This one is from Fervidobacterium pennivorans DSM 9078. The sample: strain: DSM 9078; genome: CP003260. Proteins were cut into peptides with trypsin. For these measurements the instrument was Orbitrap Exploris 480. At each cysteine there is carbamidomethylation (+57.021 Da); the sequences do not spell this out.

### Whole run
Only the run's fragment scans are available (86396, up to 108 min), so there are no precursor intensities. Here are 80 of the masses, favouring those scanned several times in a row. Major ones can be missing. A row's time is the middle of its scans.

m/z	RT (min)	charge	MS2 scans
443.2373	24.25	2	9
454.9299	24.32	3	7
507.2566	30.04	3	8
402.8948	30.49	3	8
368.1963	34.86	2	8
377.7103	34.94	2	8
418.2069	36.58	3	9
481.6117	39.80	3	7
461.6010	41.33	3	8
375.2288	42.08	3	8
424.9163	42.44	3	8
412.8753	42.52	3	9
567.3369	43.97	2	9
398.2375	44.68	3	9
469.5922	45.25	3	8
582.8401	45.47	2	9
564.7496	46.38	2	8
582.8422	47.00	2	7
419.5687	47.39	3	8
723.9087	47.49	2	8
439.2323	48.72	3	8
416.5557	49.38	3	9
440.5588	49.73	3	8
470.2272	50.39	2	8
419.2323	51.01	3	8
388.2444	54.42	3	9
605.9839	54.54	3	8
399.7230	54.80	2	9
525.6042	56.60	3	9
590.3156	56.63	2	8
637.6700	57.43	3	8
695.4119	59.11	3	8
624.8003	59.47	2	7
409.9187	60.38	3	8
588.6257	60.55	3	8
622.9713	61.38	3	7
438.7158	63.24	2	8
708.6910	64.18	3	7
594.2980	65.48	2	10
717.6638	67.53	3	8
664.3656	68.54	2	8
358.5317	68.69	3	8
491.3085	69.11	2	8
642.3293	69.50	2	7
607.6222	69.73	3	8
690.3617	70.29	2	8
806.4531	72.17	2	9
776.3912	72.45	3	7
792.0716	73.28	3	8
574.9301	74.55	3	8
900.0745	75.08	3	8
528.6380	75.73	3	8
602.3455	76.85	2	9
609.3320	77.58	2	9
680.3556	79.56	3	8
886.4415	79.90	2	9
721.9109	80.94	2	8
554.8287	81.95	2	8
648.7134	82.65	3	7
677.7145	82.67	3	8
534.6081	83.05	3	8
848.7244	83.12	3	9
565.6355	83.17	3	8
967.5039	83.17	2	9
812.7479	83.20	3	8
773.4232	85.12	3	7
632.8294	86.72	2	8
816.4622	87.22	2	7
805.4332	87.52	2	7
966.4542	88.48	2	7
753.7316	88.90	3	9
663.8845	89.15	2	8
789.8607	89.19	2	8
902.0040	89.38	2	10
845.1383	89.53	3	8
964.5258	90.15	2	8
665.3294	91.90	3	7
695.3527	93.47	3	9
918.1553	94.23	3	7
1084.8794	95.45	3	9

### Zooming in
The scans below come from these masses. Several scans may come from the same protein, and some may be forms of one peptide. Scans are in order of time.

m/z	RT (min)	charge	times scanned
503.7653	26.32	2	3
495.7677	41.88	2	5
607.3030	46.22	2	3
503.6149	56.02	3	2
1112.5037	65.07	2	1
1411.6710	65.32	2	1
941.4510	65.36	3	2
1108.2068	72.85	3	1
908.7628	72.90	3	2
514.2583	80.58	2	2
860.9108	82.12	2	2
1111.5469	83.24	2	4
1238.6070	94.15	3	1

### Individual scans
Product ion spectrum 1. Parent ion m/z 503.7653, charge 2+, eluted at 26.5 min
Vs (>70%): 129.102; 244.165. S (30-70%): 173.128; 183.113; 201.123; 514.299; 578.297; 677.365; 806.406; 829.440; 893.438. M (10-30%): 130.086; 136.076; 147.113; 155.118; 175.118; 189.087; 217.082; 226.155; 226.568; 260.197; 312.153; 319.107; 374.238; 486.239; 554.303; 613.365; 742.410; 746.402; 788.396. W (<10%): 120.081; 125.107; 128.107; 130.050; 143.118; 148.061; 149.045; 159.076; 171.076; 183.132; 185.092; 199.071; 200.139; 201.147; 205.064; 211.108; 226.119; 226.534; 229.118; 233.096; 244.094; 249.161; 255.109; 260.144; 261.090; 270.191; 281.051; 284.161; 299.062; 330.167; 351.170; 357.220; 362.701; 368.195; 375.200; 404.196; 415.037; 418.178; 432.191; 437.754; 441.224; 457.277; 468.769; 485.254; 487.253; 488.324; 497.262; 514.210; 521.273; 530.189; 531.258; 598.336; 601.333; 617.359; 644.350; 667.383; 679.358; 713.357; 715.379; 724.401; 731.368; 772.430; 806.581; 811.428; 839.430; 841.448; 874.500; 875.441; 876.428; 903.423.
Likeliest peptide: LSEVGM(ox)NLK
Conf.: 99%
Close rivals: none
Ion assignments:
147.113 y1
260.197 y2
374.238 y3
521.273 y4
578.297 y5
677.365 y6
806.406 y7
893.438 y8
201.123 b2
330.167 b3
129.102 y1-H2O
130.086 y1-NH3
457.277 y4-CH4SO
514.299 y5-CH4SO
613.365 y6-CH4SO
742.410 y7-CH4SO
788.396 y7-H2O
829.440 y8-CH4SO
183.113 b2-H2O
312.153 b3-H2O
173.128 a2
319.107 internal GM(ox)N
418.178 internal VGM(ox)N
432.191 internal GM(ox)NL

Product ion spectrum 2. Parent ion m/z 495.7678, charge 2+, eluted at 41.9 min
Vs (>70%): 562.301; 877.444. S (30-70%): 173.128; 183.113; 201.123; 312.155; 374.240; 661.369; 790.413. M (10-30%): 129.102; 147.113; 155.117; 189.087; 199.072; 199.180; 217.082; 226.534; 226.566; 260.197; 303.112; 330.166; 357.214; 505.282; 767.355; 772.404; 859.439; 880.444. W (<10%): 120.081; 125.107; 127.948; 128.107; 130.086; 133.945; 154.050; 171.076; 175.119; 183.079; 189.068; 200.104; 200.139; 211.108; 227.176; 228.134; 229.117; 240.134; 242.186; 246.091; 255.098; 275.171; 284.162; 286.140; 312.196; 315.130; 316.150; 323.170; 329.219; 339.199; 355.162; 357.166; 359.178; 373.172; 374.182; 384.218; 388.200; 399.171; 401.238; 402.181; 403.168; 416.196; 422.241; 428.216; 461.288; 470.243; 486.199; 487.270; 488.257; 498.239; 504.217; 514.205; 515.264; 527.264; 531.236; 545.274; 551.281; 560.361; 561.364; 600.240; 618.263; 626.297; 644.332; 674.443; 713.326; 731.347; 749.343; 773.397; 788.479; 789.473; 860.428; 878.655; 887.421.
Against scan 1, the neutral mass is about 16.00 Da lighter. Recurring here: that scan's b2, b3, y1, y2 and y3. Shifted by that mass: scan 1's y4 to 505.282, y5 to 562.301, y6 to 661.369, y7 to 790.413, y8 to 877.444.
Likeliest peptide: LSEVGMNLK
Conf.: 99%
Close rivals: none
Ion assignments:
147.113 y1
260.197 y2
374.240 y3
505.282 y4
562.301 y5
661.369 y6
790.413 y7
877.444 y8
201.123 b2
330.166 b3
129.102 y1-H2O
130.086 y1-NH3
242.186 y2-H2O
357.214 y3-NH3
487.270 y4-H2O
488.257 y4-NH3
545.274 y5-NH3
772.404 y7-H2O
859.439 y8-H2O
183.113 b2-H2O
312.155 b3-H2O
713.326 b7-H2O
173.128 a2
189.068 internal GM
189.087 internal SE-CO
199.072 internal SE-H2O
200.139 internal NL-CO
211.108 internal EV-H2O
217.082 internal SE
228.134 internal NL
229.117 internal EV
246.091 internal MN
286.140 internal EVG
303.112 internal GMN
316.150 internal SEV
373.172 internal SEVG
402.181 internal VGMN
416.196 internal GMNL

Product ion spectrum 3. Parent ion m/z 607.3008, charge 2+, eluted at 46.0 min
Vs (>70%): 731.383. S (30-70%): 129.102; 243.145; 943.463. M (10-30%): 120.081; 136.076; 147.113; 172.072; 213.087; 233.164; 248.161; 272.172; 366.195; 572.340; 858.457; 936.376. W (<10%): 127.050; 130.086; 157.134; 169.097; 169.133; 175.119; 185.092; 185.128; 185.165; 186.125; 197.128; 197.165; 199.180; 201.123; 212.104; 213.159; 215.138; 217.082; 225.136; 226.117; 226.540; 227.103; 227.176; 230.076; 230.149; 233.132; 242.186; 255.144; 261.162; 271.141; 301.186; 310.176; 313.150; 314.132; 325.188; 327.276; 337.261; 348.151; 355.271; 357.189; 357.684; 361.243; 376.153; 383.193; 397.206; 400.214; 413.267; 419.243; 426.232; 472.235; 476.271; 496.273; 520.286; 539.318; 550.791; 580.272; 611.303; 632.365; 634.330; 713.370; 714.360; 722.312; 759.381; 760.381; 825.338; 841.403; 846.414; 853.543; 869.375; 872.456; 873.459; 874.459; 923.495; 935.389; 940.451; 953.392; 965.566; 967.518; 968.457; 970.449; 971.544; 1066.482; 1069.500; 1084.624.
Likeliest peptide: GGGVPDPNTFPR
Conf.: 99%
Close rivals: none
Ion assignments:
175.119 y1
272.172 y2
419.243 y3
520.286 y4
634.330 y5
731.383 y6
366.195 y6 2+
846.414 y7
943.463 y8
472.235 y8 2+
172.072 b3
271.141 b4
580.272 b7
255.144 y2-NH3
713.370 y6-H2O
714.360 y6-NH3
357.189 y6-H2O 2+
357.684 y6-NH3 2+
243.145 a4
169.133 internal VP-CO
185.092 internal PD-CO
197.128 internal VP
212.104 internal PN
213.087 internal PD
313.150 internal PNT
120.081 F immonium

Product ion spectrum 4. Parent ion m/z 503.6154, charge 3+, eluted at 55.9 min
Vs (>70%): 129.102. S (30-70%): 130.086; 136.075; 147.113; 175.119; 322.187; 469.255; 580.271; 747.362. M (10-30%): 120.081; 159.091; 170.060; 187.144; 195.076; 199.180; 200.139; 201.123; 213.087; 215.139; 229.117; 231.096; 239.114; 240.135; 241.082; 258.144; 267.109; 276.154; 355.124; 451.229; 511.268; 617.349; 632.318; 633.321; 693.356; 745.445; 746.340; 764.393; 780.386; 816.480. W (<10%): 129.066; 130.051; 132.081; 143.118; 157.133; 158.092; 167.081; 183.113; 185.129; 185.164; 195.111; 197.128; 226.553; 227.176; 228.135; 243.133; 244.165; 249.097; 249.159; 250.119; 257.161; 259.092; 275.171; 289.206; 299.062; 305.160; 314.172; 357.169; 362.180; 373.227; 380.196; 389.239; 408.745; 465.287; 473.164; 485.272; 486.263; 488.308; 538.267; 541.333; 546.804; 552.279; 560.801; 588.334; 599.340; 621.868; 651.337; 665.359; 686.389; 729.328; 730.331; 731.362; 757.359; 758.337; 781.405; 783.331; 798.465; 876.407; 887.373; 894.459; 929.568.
Likeliest peptide: HELAEIAKEVIEK
Conf.: 99%
Close rivals: none
Ion assignments:
147.113 y1
276.154 y2
389.239 y3
488.308 y4
617.349 y5
745.445 y6
373.227 y6 2+
816.480 y7
408.745 y7 2+
929.568 y8
465.287 y8 2+
621.868 y11 2+
686.389 y12 2+
267.109 b2
380.196 b3
451.229 b4
580.271 b5
693.356 b6
764.393 b7
511.268 b9 2+
560.801 b10 2+
129.102 y1-H2O
130.086 y1-NH3
258.144 y2-H2O
599.340 y5-H2O
798.465 y7-H2O
249.097 b2-H2O
362.180 b3-H2O
239.114 a2
552.279 a5
665.359 a6
314.172 internal ELA

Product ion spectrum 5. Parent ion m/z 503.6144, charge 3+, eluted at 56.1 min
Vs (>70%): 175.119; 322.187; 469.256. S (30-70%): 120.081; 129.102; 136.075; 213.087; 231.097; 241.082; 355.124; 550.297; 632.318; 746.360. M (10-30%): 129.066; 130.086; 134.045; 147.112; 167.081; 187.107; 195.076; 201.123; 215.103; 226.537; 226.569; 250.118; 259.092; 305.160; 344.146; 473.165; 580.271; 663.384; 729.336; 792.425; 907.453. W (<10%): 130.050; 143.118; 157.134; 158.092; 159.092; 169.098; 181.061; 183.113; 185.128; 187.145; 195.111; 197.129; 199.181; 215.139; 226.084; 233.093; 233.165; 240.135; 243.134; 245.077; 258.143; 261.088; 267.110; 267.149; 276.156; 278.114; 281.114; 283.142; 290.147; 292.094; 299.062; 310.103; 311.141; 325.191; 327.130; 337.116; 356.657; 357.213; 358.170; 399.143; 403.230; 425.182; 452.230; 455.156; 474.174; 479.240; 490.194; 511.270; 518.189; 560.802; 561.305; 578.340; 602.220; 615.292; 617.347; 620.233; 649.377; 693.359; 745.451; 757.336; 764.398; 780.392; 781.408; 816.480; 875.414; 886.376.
Same precursor as scan 4 and at about the same time. Recurring here: scan 4's b7, b9 2+, b10 2+, y1, y2, y5, y6 and y7.
Likeliest peptide: HELAEIAKEVIEK
Conf.: 90%
Close rivals: none
Ion assignments:
147.112 y1
276.156 y2
617.347 y5
745.451 y6
816.480 y7
267.110 b2
580.271 b5
693.359 b6
764.398 b7
511.270 b9 2+
560.802 b10 2+
129.102 y1-H2O
130.086 y1-NH3
258.143 y2-H2O
561.305 b10 2+ M+1
Probably co-isolated: VDEIFIDR (2+), giving y1 175.119, b2 215.103, y2 290.147, b3 344.146, y3 403.230, y4 550.297, y5 663.384, y6 792.425, y7 907.453

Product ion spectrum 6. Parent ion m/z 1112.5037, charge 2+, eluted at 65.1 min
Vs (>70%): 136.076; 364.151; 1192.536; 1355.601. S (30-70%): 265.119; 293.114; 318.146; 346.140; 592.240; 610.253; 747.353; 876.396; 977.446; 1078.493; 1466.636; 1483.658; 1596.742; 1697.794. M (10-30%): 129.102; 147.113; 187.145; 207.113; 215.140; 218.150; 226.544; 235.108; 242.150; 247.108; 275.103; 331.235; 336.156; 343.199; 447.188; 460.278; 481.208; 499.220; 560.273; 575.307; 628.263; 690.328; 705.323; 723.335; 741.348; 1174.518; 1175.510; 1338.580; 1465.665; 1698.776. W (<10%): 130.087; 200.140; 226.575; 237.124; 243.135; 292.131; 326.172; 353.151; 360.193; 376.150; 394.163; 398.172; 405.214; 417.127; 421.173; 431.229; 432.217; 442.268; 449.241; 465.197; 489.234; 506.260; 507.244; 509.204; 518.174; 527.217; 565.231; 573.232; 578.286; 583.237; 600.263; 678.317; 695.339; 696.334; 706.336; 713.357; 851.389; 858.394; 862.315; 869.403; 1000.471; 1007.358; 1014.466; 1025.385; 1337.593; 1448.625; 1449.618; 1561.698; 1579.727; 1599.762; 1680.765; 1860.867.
Likeliest peptide: EYAYTLQYNTTEGDDELAK
Conf.: 99%
Close rivals: none
Ion assignments:
147.113 y1
218.150 y2
331.235 y3
460.278 y4
575.307 y5
690.328 y6
747.353 y7
876.396 y8
977.446 y9
1078.493 y10
1192.536 y11
1355.601 y12
1483.658 y13
1596.742 y14
1697.794 y15
1860.867 y16
293.114 b2
364.151 b3
527.217 b4
628.263 b5
741.348 b6
869.403 b7
129.102 y1-H2O
130.087 y1-NH3
200.140 y2-H2O
442.268 y4-H2O
858.394 y8-H2O
1174.518 y11-H2O
1175.510 y11-NH3
1337.593 y12-H2O
1338.580 y12-NH3
1466.636 y13-NH3
1579.727 y14-NH3
1680.765 y15-NH3
275.103 b2-H2O
346.140 b3-H2O
509.204 b4-H2O
610.253 b5-H2O
723.335 b6-H2O
851.389 b7-H2O
1014.466 b8-H2O
265.119 a2
336.156 a3
499.220 a4
713.357 a6
187.145 internal TL-CO
207.113 internal YA-CO
215.140 internal TL
235.108 internal YA
242.150 internal LQ
243.135 internal EL
292.131 internal QY
343.199 internal TLQ
398.172 internal YAY
405.214 internal LQY
417.127 internal EGDD
449.241 internal AYTL
506.260 internal YTLQ
136.076 Y immonium

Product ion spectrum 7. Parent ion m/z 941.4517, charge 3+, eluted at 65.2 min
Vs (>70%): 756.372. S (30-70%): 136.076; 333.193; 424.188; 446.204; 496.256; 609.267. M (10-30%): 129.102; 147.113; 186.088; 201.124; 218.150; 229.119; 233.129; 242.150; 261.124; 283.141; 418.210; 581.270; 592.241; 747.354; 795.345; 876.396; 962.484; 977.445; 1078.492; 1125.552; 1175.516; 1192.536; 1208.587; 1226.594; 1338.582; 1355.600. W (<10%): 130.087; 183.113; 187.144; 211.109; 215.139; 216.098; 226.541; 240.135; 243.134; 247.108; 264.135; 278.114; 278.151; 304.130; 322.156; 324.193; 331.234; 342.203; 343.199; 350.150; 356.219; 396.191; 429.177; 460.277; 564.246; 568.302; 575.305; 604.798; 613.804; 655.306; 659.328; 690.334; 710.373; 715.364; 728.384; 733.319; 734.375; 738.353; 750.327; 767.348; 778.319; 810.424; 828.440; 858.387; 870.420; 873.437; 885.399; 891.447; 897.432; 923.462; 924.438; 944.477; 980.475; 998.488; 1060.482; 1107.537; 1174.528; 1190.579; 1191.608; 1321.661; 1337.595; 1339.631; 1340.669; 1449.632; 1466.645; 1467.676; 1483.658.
Compared with scan 6, this peptide measures about 598.34 Da heavier. Shared peaks include that scan's y6, y7, y8, y9, y10, y11, y12 and y13. Moved by the same mass: that scan's b2 to 891.447 (b7 here), b3 to 962.484 (b8 here), b4 to 1125.552 (b9 here), b5 to 1226.594 (b10 here).
Likeliest peptide: EVIEKEYAYTLQYNTTEGDDELAK
Conf.: 90%
Close rivals: none
Ion assignments:
147.113 y1
218.150 y2
331.234 y3
460.277 y4
575.305 y5
690.334 y6
747.354 y7
876.396 y8
977.445 y9
1078.492 y10
1192.536 y11
1355.600 y12
1483.658 y13
229.119 b2
342.203 b3
728.384 b6
891.447 b7
962.484 b8
1125.552 b9
1226.594 b10
613.804 b10 2+
734.375 b12 2+
129.102 y1-H2O
130.087 y1-NH3
858.387 y8-H2O
1060.482 y10-H2O
1174.528 y11-H2O
1175.516 y11-NH3
1337.595 y12-H2O
1338.582 y12-NH3
211.109 b2-H2O
324.193 b3-H2O
710.373 b6-H2O
873.437 b7-H2O
944.477 b8-H2O
1107.537 b9-H2O
1208.587 b10-H2O
604.798 b10-H2O 2+
1321.661 b11-H2O
201.124 a2
187.144 internal TL-CO
215.139 internal TL
216.098 internal NT
242.150 internal LQ
243.134 internal IE
278.114 internal YN
343.199 internal TLQ
136.076 Y immonium

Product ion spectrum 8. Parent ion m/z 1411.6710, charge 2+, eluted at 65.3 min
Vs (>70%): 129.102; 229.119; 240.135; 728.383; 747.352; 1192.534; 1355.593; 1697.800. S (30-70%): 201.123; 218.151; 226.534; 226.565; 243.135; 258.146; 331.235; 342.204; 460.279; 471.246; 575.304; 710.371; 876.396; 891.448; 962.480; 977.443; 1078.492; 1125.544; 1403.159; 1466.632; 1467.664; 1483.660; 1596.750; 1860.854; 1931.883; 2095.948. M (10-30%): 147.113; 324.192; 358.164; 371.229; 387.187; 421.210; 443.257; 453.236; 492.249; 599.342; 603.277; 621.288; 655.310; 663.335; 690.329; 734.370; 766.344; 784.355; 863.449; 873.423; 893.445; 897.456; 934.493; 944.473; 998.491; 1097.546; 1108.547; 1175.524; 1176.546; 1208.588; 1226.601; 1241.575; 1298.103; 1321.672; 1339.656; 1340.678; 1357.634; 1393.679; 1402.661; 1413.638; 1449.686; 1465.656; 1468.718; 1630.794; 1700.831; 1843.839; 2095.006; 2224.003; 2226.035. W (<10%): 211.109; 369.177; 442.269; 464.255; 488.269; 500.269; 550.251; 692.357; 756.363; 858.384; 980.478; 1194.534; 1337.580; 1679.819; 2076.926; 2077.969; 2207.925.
Same neutral mass as scan 7, in a different charge state and at about the same time. Recurring here: scan 7's y6, y7, y8, y9, y10, y11, y12 and y13.
Likeliest peptide: EVIEKEYAYTLQYNTTEGDDELAK
Conf.: 99%
Close rivals: none
Ion assignments:
147.113 y1
218.151 y2
331.235 y3
460.279 y4
575.304 y5
690.329 y6
747.352 y7
876.396 y8
977.443 y9
1078.492 y10
1192.534 y11
1355.593 y12
1483.660 y13
1596.750 y14
1697.800 y15
1860.854 y16
1931.883 y17
2224.003 y19
1176.546 y20 2+
229.119 b2
342.204 b3
471.246 b4
599.342 b5
728.383 b6
891.448 b7
962.480 b8
1125.544 b9
1226.601 b10
734.370 b12 2+
1630.794 b13
129.102 y1-H2O
442.269 y4-H2O
443.257 y4-NH3
858.384 y8-H2O
1175.524 y11-NH3
1337.580 y12-H2O
1465.656 y13-H2O
1466.632 y13-NH3
1843.839 y16-NH3
2076.926 y18-H2O
211.109 b2-H2O
324.192 b3-H2O
453.236 b4-H2O
710.371 b6-H2O
944.473 b8-H2O
1208.588 b10-H2O
1321.672 b11-H2O
201.123 a2
863.449 a7
934.493 a8
1097.546 a9
1402.661 precursor-H2O 2+
1403.159 precursor-NH3 2+
240.135 internal EK-H2O
243.135 internal IE
258.146 internal EK
358.164 internal DEL
369.177 internal EKE-H2O
371.229 internal IEK
387.187 internal EKE
421.210 internal KEY
492.249 internal KEYA
500.269 internal IEKE
550.251 internal EKEY

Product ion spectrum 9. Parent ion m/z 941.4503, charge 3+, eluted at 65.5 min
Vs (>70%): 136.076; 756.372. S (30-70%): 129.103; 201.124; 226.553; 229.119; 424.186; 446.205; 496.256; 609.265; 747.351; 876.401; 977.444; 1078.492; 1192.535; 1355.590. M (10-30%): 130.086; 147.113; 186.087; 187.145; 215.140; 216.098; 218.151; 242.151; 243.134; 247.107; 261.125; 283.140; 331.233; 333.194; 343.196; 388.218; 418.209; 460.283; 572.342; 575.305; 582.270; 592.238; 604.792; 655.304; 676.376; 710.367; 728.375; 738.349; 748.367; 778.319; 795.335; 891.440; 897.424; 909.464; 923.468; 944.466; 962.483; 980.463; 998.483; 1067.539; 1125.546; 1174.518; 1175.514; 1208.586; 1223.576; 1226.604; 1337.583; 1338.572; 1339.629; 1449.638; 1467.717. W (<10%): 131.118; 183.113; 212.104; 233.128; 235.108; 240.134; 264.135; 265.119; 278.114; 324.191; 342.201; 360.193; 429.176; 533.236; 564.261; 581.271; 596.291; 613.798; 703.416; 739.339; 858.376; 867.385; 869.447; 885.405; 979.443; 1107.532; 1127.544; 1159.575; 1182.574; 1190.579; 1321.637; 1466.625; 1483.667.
The same neutral mass as scan 8, at another charge and at about the same time. The peaks in common include that scan's y5, y7, y8, y9, y10, y11, y12 and y13.
Likeliest peptide: EVIEKEYAYTLQYNTTEGDDELAK
Conf.: 99%
Close rivals: none
Ion assignments:
147.113 y1
218.151 y2
331.233 y3
460.283 y4
575.305 y5
747.351 y7
876.401 y8
977.444 y9
1078.492 y10
1192.535 y11
1355.590 y12
1483.667 y13
229.119 b2
342.201 b3
728.375 b6
891.440 b7
962.483 b8
1125.546 b9
1226.604 b10
613.798 b10 2+
1467.717 b12
129.103 y1-H2O
130.086 y1-NH3
858.376 y8-H2O
1174.518 y11-H2O
1175.514 y11-NH3
1337.583 y12-H2O
1338.572 y12-NH3
1466.625 y13-NH3
324.191 b3-H2O
710.367 b6-H2O
944.466 b8-H2O
1107.532 b9-H2O
1208.586 b10-H2O
604.792 b10-H2O 2+
201.124 a2
187.145 internal TL-CO
215.140 internal TL
216.098 internal NT
235.108 internal YA
242.151 internal LQ
243.134 internal IE
247.107 internal YT-H2O
265.119 internal YT
278.114 internal YN
343.196 internal TLQ
136.076 Y immonium

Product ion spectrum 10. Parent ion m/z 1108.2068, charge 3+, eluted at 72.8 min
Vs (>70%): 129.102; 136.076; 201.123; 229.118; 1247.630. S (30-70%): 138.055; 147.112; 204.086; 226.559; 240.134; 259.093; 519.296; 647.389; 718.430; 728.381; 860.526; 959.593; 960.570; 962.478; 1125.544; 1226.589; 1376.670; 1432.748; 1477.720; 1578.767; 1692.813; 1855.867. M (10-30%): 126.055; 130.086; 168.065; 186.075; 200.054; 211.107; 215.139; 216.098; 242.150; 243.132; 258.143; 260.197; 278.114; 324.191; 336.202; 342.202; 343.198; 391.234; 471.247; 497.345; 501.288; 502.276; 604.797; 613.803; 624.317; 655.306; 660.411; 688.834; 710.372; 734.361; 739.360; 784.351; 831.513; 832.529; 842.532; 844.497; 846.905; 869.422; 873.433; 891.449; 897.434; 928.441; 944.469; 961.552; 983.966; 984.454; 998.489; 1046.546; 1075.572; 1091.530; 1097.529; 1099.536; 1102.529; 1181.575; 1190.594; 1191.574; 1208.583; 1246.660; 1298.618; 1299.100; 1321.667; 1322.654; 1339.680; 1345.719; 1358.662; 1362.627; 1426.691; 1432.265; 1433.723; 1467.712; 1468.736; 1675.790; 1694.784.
Against scan 7, this peptide measures about 500.27 Da heavier. Recurring here: that scan's b6, b7, b8, b9, b10, b10 2+, b12 2+ and y1. Shifted by that mass: scan 7's y2 to 718.430 (y6 here), y3 to 831.513 (y7 here), y5 to 1075.572 (y9 here), y6 to 1190.594 (y10 here), y7 to 1247.630 (y11 here).
Likeliest peptide: EVIEKEYAYTLQYNTTEGDDELAKQMIK
Conf.: 99%
Close rivals: none
Ion assignments:
147.112 y1
260.197 y2
391.234 y3
519.296 y4
647.389 y5
718.430 y6
831.513 y7
960.570 y8
1075.572 y9
1190.594 y10
1247.630 y11
624.317 y11 2+
1376.670 y12
688.834 y12 2+
1477.720 y13
739.360 y13 2+
1578.767 y14
1692.813 y15
846.905 y15 2+
1855.867 y16
928.441 y16 2+
1099.536 y19 2+
1362.627 y23 2+
1426.691 y24 2+
229.118 b2
342.202 b3
471.247 b4
728.381 b6
891.449 b7
962.478 b8
1125.544 b9
1226.589 b10
613.803 b10 2+
1339.680 b11
1467.712 b12
734.361 b12 2+
129.102 y1-H2O
130.086 y1-NH3
501.288 y4-H2O
502.276 y4-NH3
1358.662 y12-H2O
1675.790 y15-NH3
983.966 y17-NH3 2+
211.107 b2-H2O
324.191 b3-H2O
710.372 b6-H2O
873.433 b7-H2O
944.469 b8-H2O
1208.583 b10-H2O
604.797 b10-H2O 2+
1321.667 b11-H2O
1322.654 b11-NH3
201.123 a2
1102.529 precursor-NH3 3+
215.139 internal TL
216.098 internal NT
240.134 internal EK-H2O
242.150 internal LQ
243.132 internal IE
258.143 internal EK
278.114 internal YN
343.198 internal TLQ
136.076 Y immonium

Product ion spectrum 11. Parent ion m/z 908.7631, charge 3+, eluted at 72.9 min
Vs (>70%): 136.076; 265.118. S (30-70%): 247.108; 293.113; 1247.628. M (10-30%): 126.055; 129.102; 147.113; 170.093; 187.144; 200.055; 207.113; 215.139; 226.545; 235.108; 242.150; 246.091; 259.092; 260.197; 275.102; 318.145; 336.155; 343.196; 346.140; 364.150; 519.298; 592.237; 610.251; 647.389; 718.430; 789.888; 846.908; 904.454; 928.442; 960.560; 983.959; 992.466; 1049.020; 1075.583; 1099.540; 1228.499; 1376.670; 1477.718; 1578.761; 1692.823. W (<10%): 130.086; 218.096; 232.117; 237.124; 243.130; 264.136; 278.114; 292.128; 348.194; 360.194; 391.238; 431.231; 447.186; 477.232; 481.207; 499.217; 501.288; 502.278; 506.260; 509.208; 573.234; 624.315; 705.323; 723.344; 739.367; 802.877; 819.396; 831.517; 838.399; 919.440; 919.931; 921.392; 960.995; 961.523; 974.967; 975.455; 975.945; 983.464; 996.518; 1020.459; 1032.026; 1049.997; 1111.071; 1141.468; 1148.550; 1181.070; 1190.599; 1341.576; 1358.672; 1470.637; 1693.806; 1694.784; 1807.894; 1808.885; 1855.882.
Against scan 6, this peptide measures about 500.27 Da heavier. Recurring here: that scan's b2, b3 and y1. Shifted by that mass: that scan's y2 to 718.430 (y6 here), y3 to 831.517 (y7 here), y4 to 960.560 (y8 here), y5 to 1075.583 (y9 here), y6 to 1190.599 (y10 here).
Likeliest peptide: EYAYTLQYNTTEGDDELAKQMIK
Conf.: 99%
Close rivals: none
Ion assignments:
147.113 y1
260.197 y2
391.238 y3
519.298 y4
647.389 y5
718.430 y6
831.517 y7
960.560 y8
1075.583 y9
1190.599 y10
1247.628 y11
624.315 y11 2+
1376.670 y12
1477.718 y13
739.367 y13 2+
1578.761 y14
789.888 y14 2+
1692.823 y15
846.908 y15 2+
1855.882 y16
928.442 y16 2+
992.466 y17 2+
1049.020 y18 2+
1099.540 y19 2+
1181.070 y20 2+
293.113 b2
364.150 b3
129.102 y1-H2O
130.086 y1-NH3
501.288 y4-H2O
1358.672 y12-H2O
838.399 y15-NH3 2+
919.440 y16-H2O 2+
919.931 y16-NH3 2+
983.464 y17-H2O 2+
983.959 y17-NH3 2+
275.102 b2-H2O
346.140 b3-H2O
509.208 b4-H2O
610.251 b5-H2O
723.344 b6-H2O
265.118 a2
336.155 a3
187.144 internal TL-CO
207.113 internal YA-CO
215.139 internal TL
235.108 internal YA
242.150 internal LQ
264.136 internal QY-CO
278.114 internal YN
292.128 internal QY
343.196 internal TLQ
499.217 internal YAYT
506.260 internal YTLQ
136.076 Y immonium

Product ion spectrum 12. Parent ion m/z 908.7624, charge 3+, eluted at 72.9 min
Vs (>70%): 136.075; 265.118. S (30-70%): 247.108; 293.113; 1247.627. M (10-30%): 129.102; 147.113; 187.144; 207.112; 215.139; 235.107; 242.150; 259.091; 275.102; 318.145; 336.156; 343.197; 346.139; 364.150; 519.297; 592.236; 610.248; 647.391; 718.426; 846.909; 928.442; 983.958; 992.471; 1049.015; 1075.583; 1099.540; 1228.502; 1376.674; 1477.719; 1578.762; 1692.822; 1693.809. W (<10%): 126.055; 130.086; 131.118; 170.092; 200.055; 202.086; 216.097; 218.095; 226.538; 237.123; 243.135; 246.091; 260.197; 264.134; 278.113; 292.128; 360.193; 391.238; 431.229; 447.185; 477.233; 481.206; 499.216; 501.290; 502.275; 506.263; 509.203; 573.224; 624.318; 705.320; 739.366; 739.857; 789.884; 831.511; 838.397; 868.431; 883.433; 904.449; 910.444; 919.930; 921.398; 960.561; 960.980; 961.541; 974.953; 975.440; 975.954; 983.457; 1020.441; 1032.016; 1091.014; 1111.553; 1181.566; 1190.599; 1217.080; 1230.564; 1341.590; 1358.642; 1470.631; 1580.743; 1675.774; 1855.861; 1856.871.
The same precursor as scan 11 and at about the same time. Recurring here: that scan's y14 2+, y15, y15 2+, y16, y16 2+, y17 2+, y18 2+ and y19 2+.
Likeliest peptide: EYAYTLQYNTTEGDDELAKQMIK
Conf.: 99%
Close rivals: none
Ion assignments:
147.113 y1
260.197 y2
391.238 y3
519.297 y4
647.391 y5
718.426 y6
831.511 y7
960.561 y8
1075.583 y9
1190.599 y10
1247.627 y11
624.318 y11 2+
1376.674 y12
1477.719 y13
739.366 y13 2+
1578.762 y14
789.884 y14 2+
1692.822 y15
846.909 y15 2+
1855.861 y16
928.442 y16 2+
992.471 y17 2+
1049.015 y18 2+
1099.540 y19 2+
293.113 b2
364.150 b3
129.102 y1-H2O
130.086 y1-NH3
502.275 y4-NH3
1675.774 y15-NH3
838.397 y15-NH3 2+
919.930 y16-NH3 2+
983.457 y17-H2O 2+
983.958 y17-NH3 2+
1091.014 y19-NH3 2+
275.102 b2-H2O
346.139 b3-H2O
509.203 b4-H2O
610.248 b5-H2O
265.118 a2
336.156 a3
187.144 internal TL-CO
207.112 internal YA-CO
215.139 internal TL
216.097 internal NT
235.107 internal YA
242.150 internal LQ
243.135 internal EL
264.134 internal QY-CO
278.113 internal YN
292.128 internal QY
343.197 internal TLQ
499.216 internal YAYT
506.263 internal YTLQ
136.075 Y immonium
1856.871 y16 M+1

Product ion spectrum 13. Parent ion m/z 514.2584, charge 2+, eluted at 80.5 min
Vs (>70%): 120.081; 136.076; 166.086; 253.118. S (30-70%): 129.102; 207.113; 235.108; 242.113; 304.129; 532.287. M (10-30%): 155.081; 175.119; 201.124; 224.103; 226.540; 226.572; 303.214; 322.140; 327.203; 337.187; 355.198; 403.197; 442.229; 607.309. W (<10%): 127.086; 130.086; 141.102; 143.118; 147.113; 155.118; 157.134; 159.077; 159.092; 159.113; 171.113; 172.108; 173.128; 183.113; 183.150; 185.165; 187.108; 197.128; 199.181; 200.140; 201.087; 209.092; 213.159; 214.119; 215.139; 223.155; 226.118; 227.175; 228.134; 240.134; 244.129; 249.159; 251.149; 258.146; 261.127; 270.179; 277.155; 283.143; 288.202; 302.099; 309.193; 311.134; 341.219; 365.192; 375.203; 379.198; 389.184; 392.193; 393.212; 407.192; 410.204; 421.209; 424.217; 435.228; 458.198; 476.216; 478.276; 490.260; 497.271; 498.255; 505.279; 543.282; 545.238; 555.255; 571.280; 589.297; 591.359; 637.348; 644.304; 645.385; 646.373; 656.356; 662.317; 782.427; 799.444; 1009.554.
Likeliest peptide: YASVPGSISF
Conf.: 99%
Close rivals: none
Ion assignments:
166.086 y1
253.118 y2
607.309 y6
235.108 b2
322.140 b3
421.209 b4
662.317 b7
435.228 y4-H2O
589.297 y6-H2O
304.129 b3-H2O
403.197 b4-H2O
644.304 b7-H2O
207.113 a2
393.212 a4
127.086 internal PG-CO
155.081 internal PG
159.077 internal AS
159.113 internal SV-CO
173.128 internal SI-CO
183.113 internal SI-H2O
187.108 internal SV
197.128 internal VP
201.124 internal SI
224.103 internal PGS-H2O
240.134 internal ASV-H2O
242.113 internal PGS
258.146 internal ASV
355.198 internal ASVP
442.229 internal PGSIS
120.081 F immonium
136.076 Y immonium

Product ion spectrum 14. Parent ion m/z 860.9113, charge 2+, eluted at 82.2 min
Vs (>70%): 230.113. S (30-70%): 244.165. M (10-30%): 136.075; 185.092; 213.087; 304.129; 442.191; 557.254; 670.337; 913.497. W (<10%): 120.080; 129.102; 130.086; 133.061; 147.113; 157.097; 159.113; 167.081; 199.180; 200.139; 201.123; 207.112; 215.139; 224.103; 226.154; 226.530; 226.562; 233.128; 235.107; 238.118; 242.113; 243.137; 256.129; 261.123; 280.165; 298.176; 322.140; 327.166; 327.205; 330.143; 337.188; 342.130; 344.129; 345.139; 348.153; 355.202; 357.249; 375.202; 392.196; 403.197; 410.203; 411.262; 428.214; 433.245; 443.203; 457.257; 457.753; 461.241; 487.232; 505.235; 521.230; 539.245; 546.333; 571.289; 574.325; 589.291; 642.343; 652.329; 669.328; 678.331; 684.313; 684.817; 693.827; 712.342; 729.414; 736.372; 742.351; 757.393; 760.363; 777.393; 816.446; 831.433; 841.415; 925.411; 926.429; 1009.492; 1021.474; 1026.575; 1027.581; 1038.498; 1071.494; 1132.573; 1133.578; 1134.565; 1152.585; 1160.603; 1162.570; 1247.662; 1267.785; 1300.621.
Relative to scan 13, the neutral mass is about 693.31 Da heavier. Recurring here: scan 13's b2 and b3. Moved by the same mass: that scan's y6 to 1300.621 (y14 here).
Likeliest peptide: YASVPGSISFGGGVPDPN
Conf.: 85%
Close rivals: none
Ion assignments:
133.061 y1
230.113 y2
345.139 y3
442.191 y4
1300.621 y14
235.107 b2
322.140 b3
1009.492 b10
213.087 y2-NH3
304.129 b3-H2O
403.197 b4-H2O
757.393 b8-H2O
207.112 a2
224.103 internal PGS-H2O
242.113 internal PGS
120.080 F immonium
136.075 Y immonium

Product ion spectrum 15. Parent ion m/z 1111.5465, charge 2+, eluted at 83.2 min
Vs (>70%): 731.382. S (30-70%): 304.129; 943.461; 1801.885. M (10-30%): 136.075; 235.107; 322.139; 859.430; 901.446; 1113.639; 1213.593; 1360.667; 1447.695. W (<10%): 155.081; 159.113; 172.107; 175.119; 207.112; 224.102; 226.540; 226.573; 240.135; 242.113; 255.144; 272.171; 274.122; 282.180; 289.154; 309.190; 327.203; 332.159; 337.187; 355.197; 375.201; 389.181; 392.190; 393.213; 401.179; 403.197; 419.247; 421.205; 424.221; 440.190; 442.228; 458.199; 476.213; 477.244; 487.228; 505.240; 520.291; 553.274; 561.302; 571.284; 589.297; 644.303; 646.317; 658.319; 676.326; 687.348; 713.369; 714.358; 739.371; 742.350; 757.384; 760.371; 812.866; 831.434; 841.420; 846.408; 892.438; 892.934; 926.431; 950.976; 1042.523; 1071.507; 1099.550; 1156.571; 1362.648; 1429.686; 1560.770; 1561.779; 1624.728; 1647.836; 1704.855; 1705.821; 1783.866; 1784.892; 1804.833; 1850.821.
Against scan 14, the neutral mass is about 501.27 Da heavier. Recurring here: scan 14's b2 and b3. Moved by the same mass: scan 14's y2 to 731.382 (y6 here), y3 to 846.408 (y7 here), y4 to 943.461 (y8 here), y14 to 1801.885 (y18 here).
Likeliest peptide: YASVPGSISFGGGVPDPNTFPR
Conf.: 99%
Close rivals: none
Ion assignments:
175.119 y1
272.171 y2
520.291 y4
731.382 y6
846.408 y7
943.461 y8
1042.523 y9
1099.550 y10
1156.571 y11
1213.593 y12
1360.667 y13
1447.695 y14
1560.770 y15
1801.885 y18
901.446 y18 2+
950.976 y19 2+
235.107 b2
322.139 b3
421.205 b4
255.144 y2-NH3
713.369 y6-H2O
714.358 y6-NH3
926.431 y8-NH3
1429.686 y14-H2O
1783.866 y18-H2O
892.438 y18-H2O 2+
892.934 y18-NH3 2+
304.129 b3-H2O
403.197 b4-H2O
644.303 b7-H2O
757.384 b8-H2O
207.112 a2
393.213 a4
155.081 internal PG
224.102 internal PGS-H2O
242.113 internal PGS
355.197 internal ASVP
442.228 internal PGSIS
589.297 internal PGSISF
136.075 Y immonium
1561.779 y15 M+1

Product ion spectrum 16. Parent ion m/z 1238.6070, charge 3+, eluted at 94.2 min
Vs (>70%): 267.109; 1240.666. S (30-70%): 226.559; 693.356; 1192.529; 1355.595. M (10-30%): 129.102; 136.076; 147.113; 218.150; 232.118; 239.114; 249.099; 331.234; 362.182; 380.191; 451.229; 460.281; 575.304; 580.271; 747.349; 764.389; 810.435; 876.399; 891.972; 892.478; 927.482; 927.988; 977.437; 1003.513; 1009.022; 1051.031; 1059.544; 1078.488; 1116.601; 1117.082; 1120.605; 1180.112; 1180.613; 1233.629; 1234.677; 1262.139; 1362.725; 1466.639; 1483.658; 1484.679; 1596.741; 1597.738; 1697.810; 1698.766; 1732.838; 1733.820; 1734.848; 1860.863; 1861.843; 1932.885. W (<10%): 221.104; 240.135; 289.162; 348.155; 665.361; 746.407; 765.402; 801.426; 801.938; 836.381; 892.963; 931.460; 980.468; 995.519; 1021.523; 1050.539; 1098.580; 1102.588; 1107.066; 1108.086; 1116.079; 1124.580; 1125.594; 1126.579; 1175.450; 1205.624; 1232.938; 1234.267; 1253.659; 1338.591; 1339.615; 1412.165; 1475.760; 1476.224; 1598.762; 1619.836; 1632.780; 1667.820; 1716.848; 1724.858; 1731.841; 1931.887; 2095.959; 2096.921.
Against scan 7, this peptide measures about 891.47 Da heavier. Recurring here: that scan's y5, y7, y8, y9, y10, y11, y12 and y13. Shifted by that mass, divided by the ion's charge: scan 7's b2 to 1120.605 (b10 here), b6 to 1619.836 (b14 here), b10 2+ to 1059.544 (b18 2+ here), b12 2+ to 1180.112 (b20 2+ here).
Likeliest peptide: HELAEIAKEVIEKEYAYTLQYNTTEGDDELAK
Conf.: 99%
Close rivals: none
Ion assignments:
147.113 y1
218.150 y2
331.234 y3
460.281 y4
575.304 y5
747.349 y7
876.399 y8
977.437 y9
1078.488 y10
1192.529 y11
1355.595 y12
1483.658 y13
1596.741 y14
1697.810 y15
1860.863 y16
1931.887 y17
1667.820 y29 2+
267.109 b2
380.191 b3
451.229 b4
580.271 b5
693.356 b6
764.389 b7
892.478 b8
1021.523 b9
1120.605 b10
1362.725 b12
1619.836 b14
810.435 b14 2+
891.972 b15 2+
927.482 b16 2+
1009.022 b17 2+
1059.544 b18 2+
1116.079 b19 2+
1180.112 b20 2+
129.102 y1-H2O
1338.591 y12-NH3
1466.639 y13-NH3
249.099 b2-H2O
362.182 b3-H2O
1003.513 b9-H2O
1102.588 b10-H2O
801.426 b14-H2O 2+
801.938 b14-NH3 2+
1050.539 b18-H2O 2+
1051.031 b18-NH3 2+
1107.066 b19-H2O 2+
239.114 a2
665.361 a6
1232.938 precursor-NH3 3+
136.076 Y immonium
927.988 b16 2+ M+1
1180.613 b20 2+ M+1
1597.738 y14 M+1
1932.885 y17 M+1

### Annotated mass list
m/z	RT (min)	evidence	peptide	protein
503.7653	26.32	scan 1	LSEVGM(ox)NLK	Transcriptional regulator with HTH domain and aminotransferase domain (H9UAE1)
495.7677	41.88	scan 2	LSEVGMNLK	Transcriptional regulator with HTH domain and aminotransferase domain (H9UAE1)
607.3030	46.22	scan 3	GGGVPDPNTFPR	Transcriptional regulator with HTH domain and aminotransferase domain (H9UAE1)
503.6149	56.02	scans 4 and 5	HELAEIAKEVIEK	Transcriptional regulator with HTH domain and aminotransferase domain (H9UAE1)
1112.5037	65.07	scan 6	EYAYTLQYNTTEGDDELAK	Transcriptional regulator with HTH domain and aminotransferase domain (H9UAE1)
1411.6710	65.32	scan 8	EVIEKEYAYTLQYNTTEGDDELAK	Transcriptional regulator with HTH domain and aminotransferase domain (H9UAE1)
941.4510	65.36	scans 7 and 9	EVIEKEYAYTLQYNTTEGDDELAK	Transcriptional regulator with HTH domain and aminotransferase domain (H9UAE1)
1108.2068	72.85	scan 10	EVIEKEYAYTLQYNTTEGDDELAKQMIK	Transcriptional regulator with HTH domain and aminotransferase domain (H9UAE1)
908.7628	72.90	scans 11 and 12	EYAYTLQYNTTEGDDELAKQMIK	Transcriptional regulator with HTH domain and aminotransferase domain (H9UAE1)
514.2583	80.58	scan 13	YASVPGSISF	Transcriptional regulator with HTH domain and aminotransferase domain (H9UAE1)
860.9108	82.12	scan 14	YASVPGSISFGGGVPDPN	Transcriptional regulator with HTH domain and aminotransferase domain (H9UAE1)
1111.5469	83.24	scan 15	YASVPGSISFGGGVPDPNTFPR	Transcriptional regulator with HTH domain and aminotransferase domain (H9UAE1)
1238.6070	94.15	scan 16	HELAEIAKEVIEKEYAYTLQYNTTEGDDELAK	Transcriptional regulator with HTH domain and aminotransferase domain (H9UAE1)

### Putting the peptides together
- Scans 1, 2, 3, 4, 5, 6, 7, 8, 9, 10, 11, 12, 13, 14, 15 and 16: 11 peptides of Transcriptional regulator with HTH domain and aminotransferase domain (Ferpe_0343, H9UAE1). These scans cover residues 7-15 and 25-82 of its 411 residues.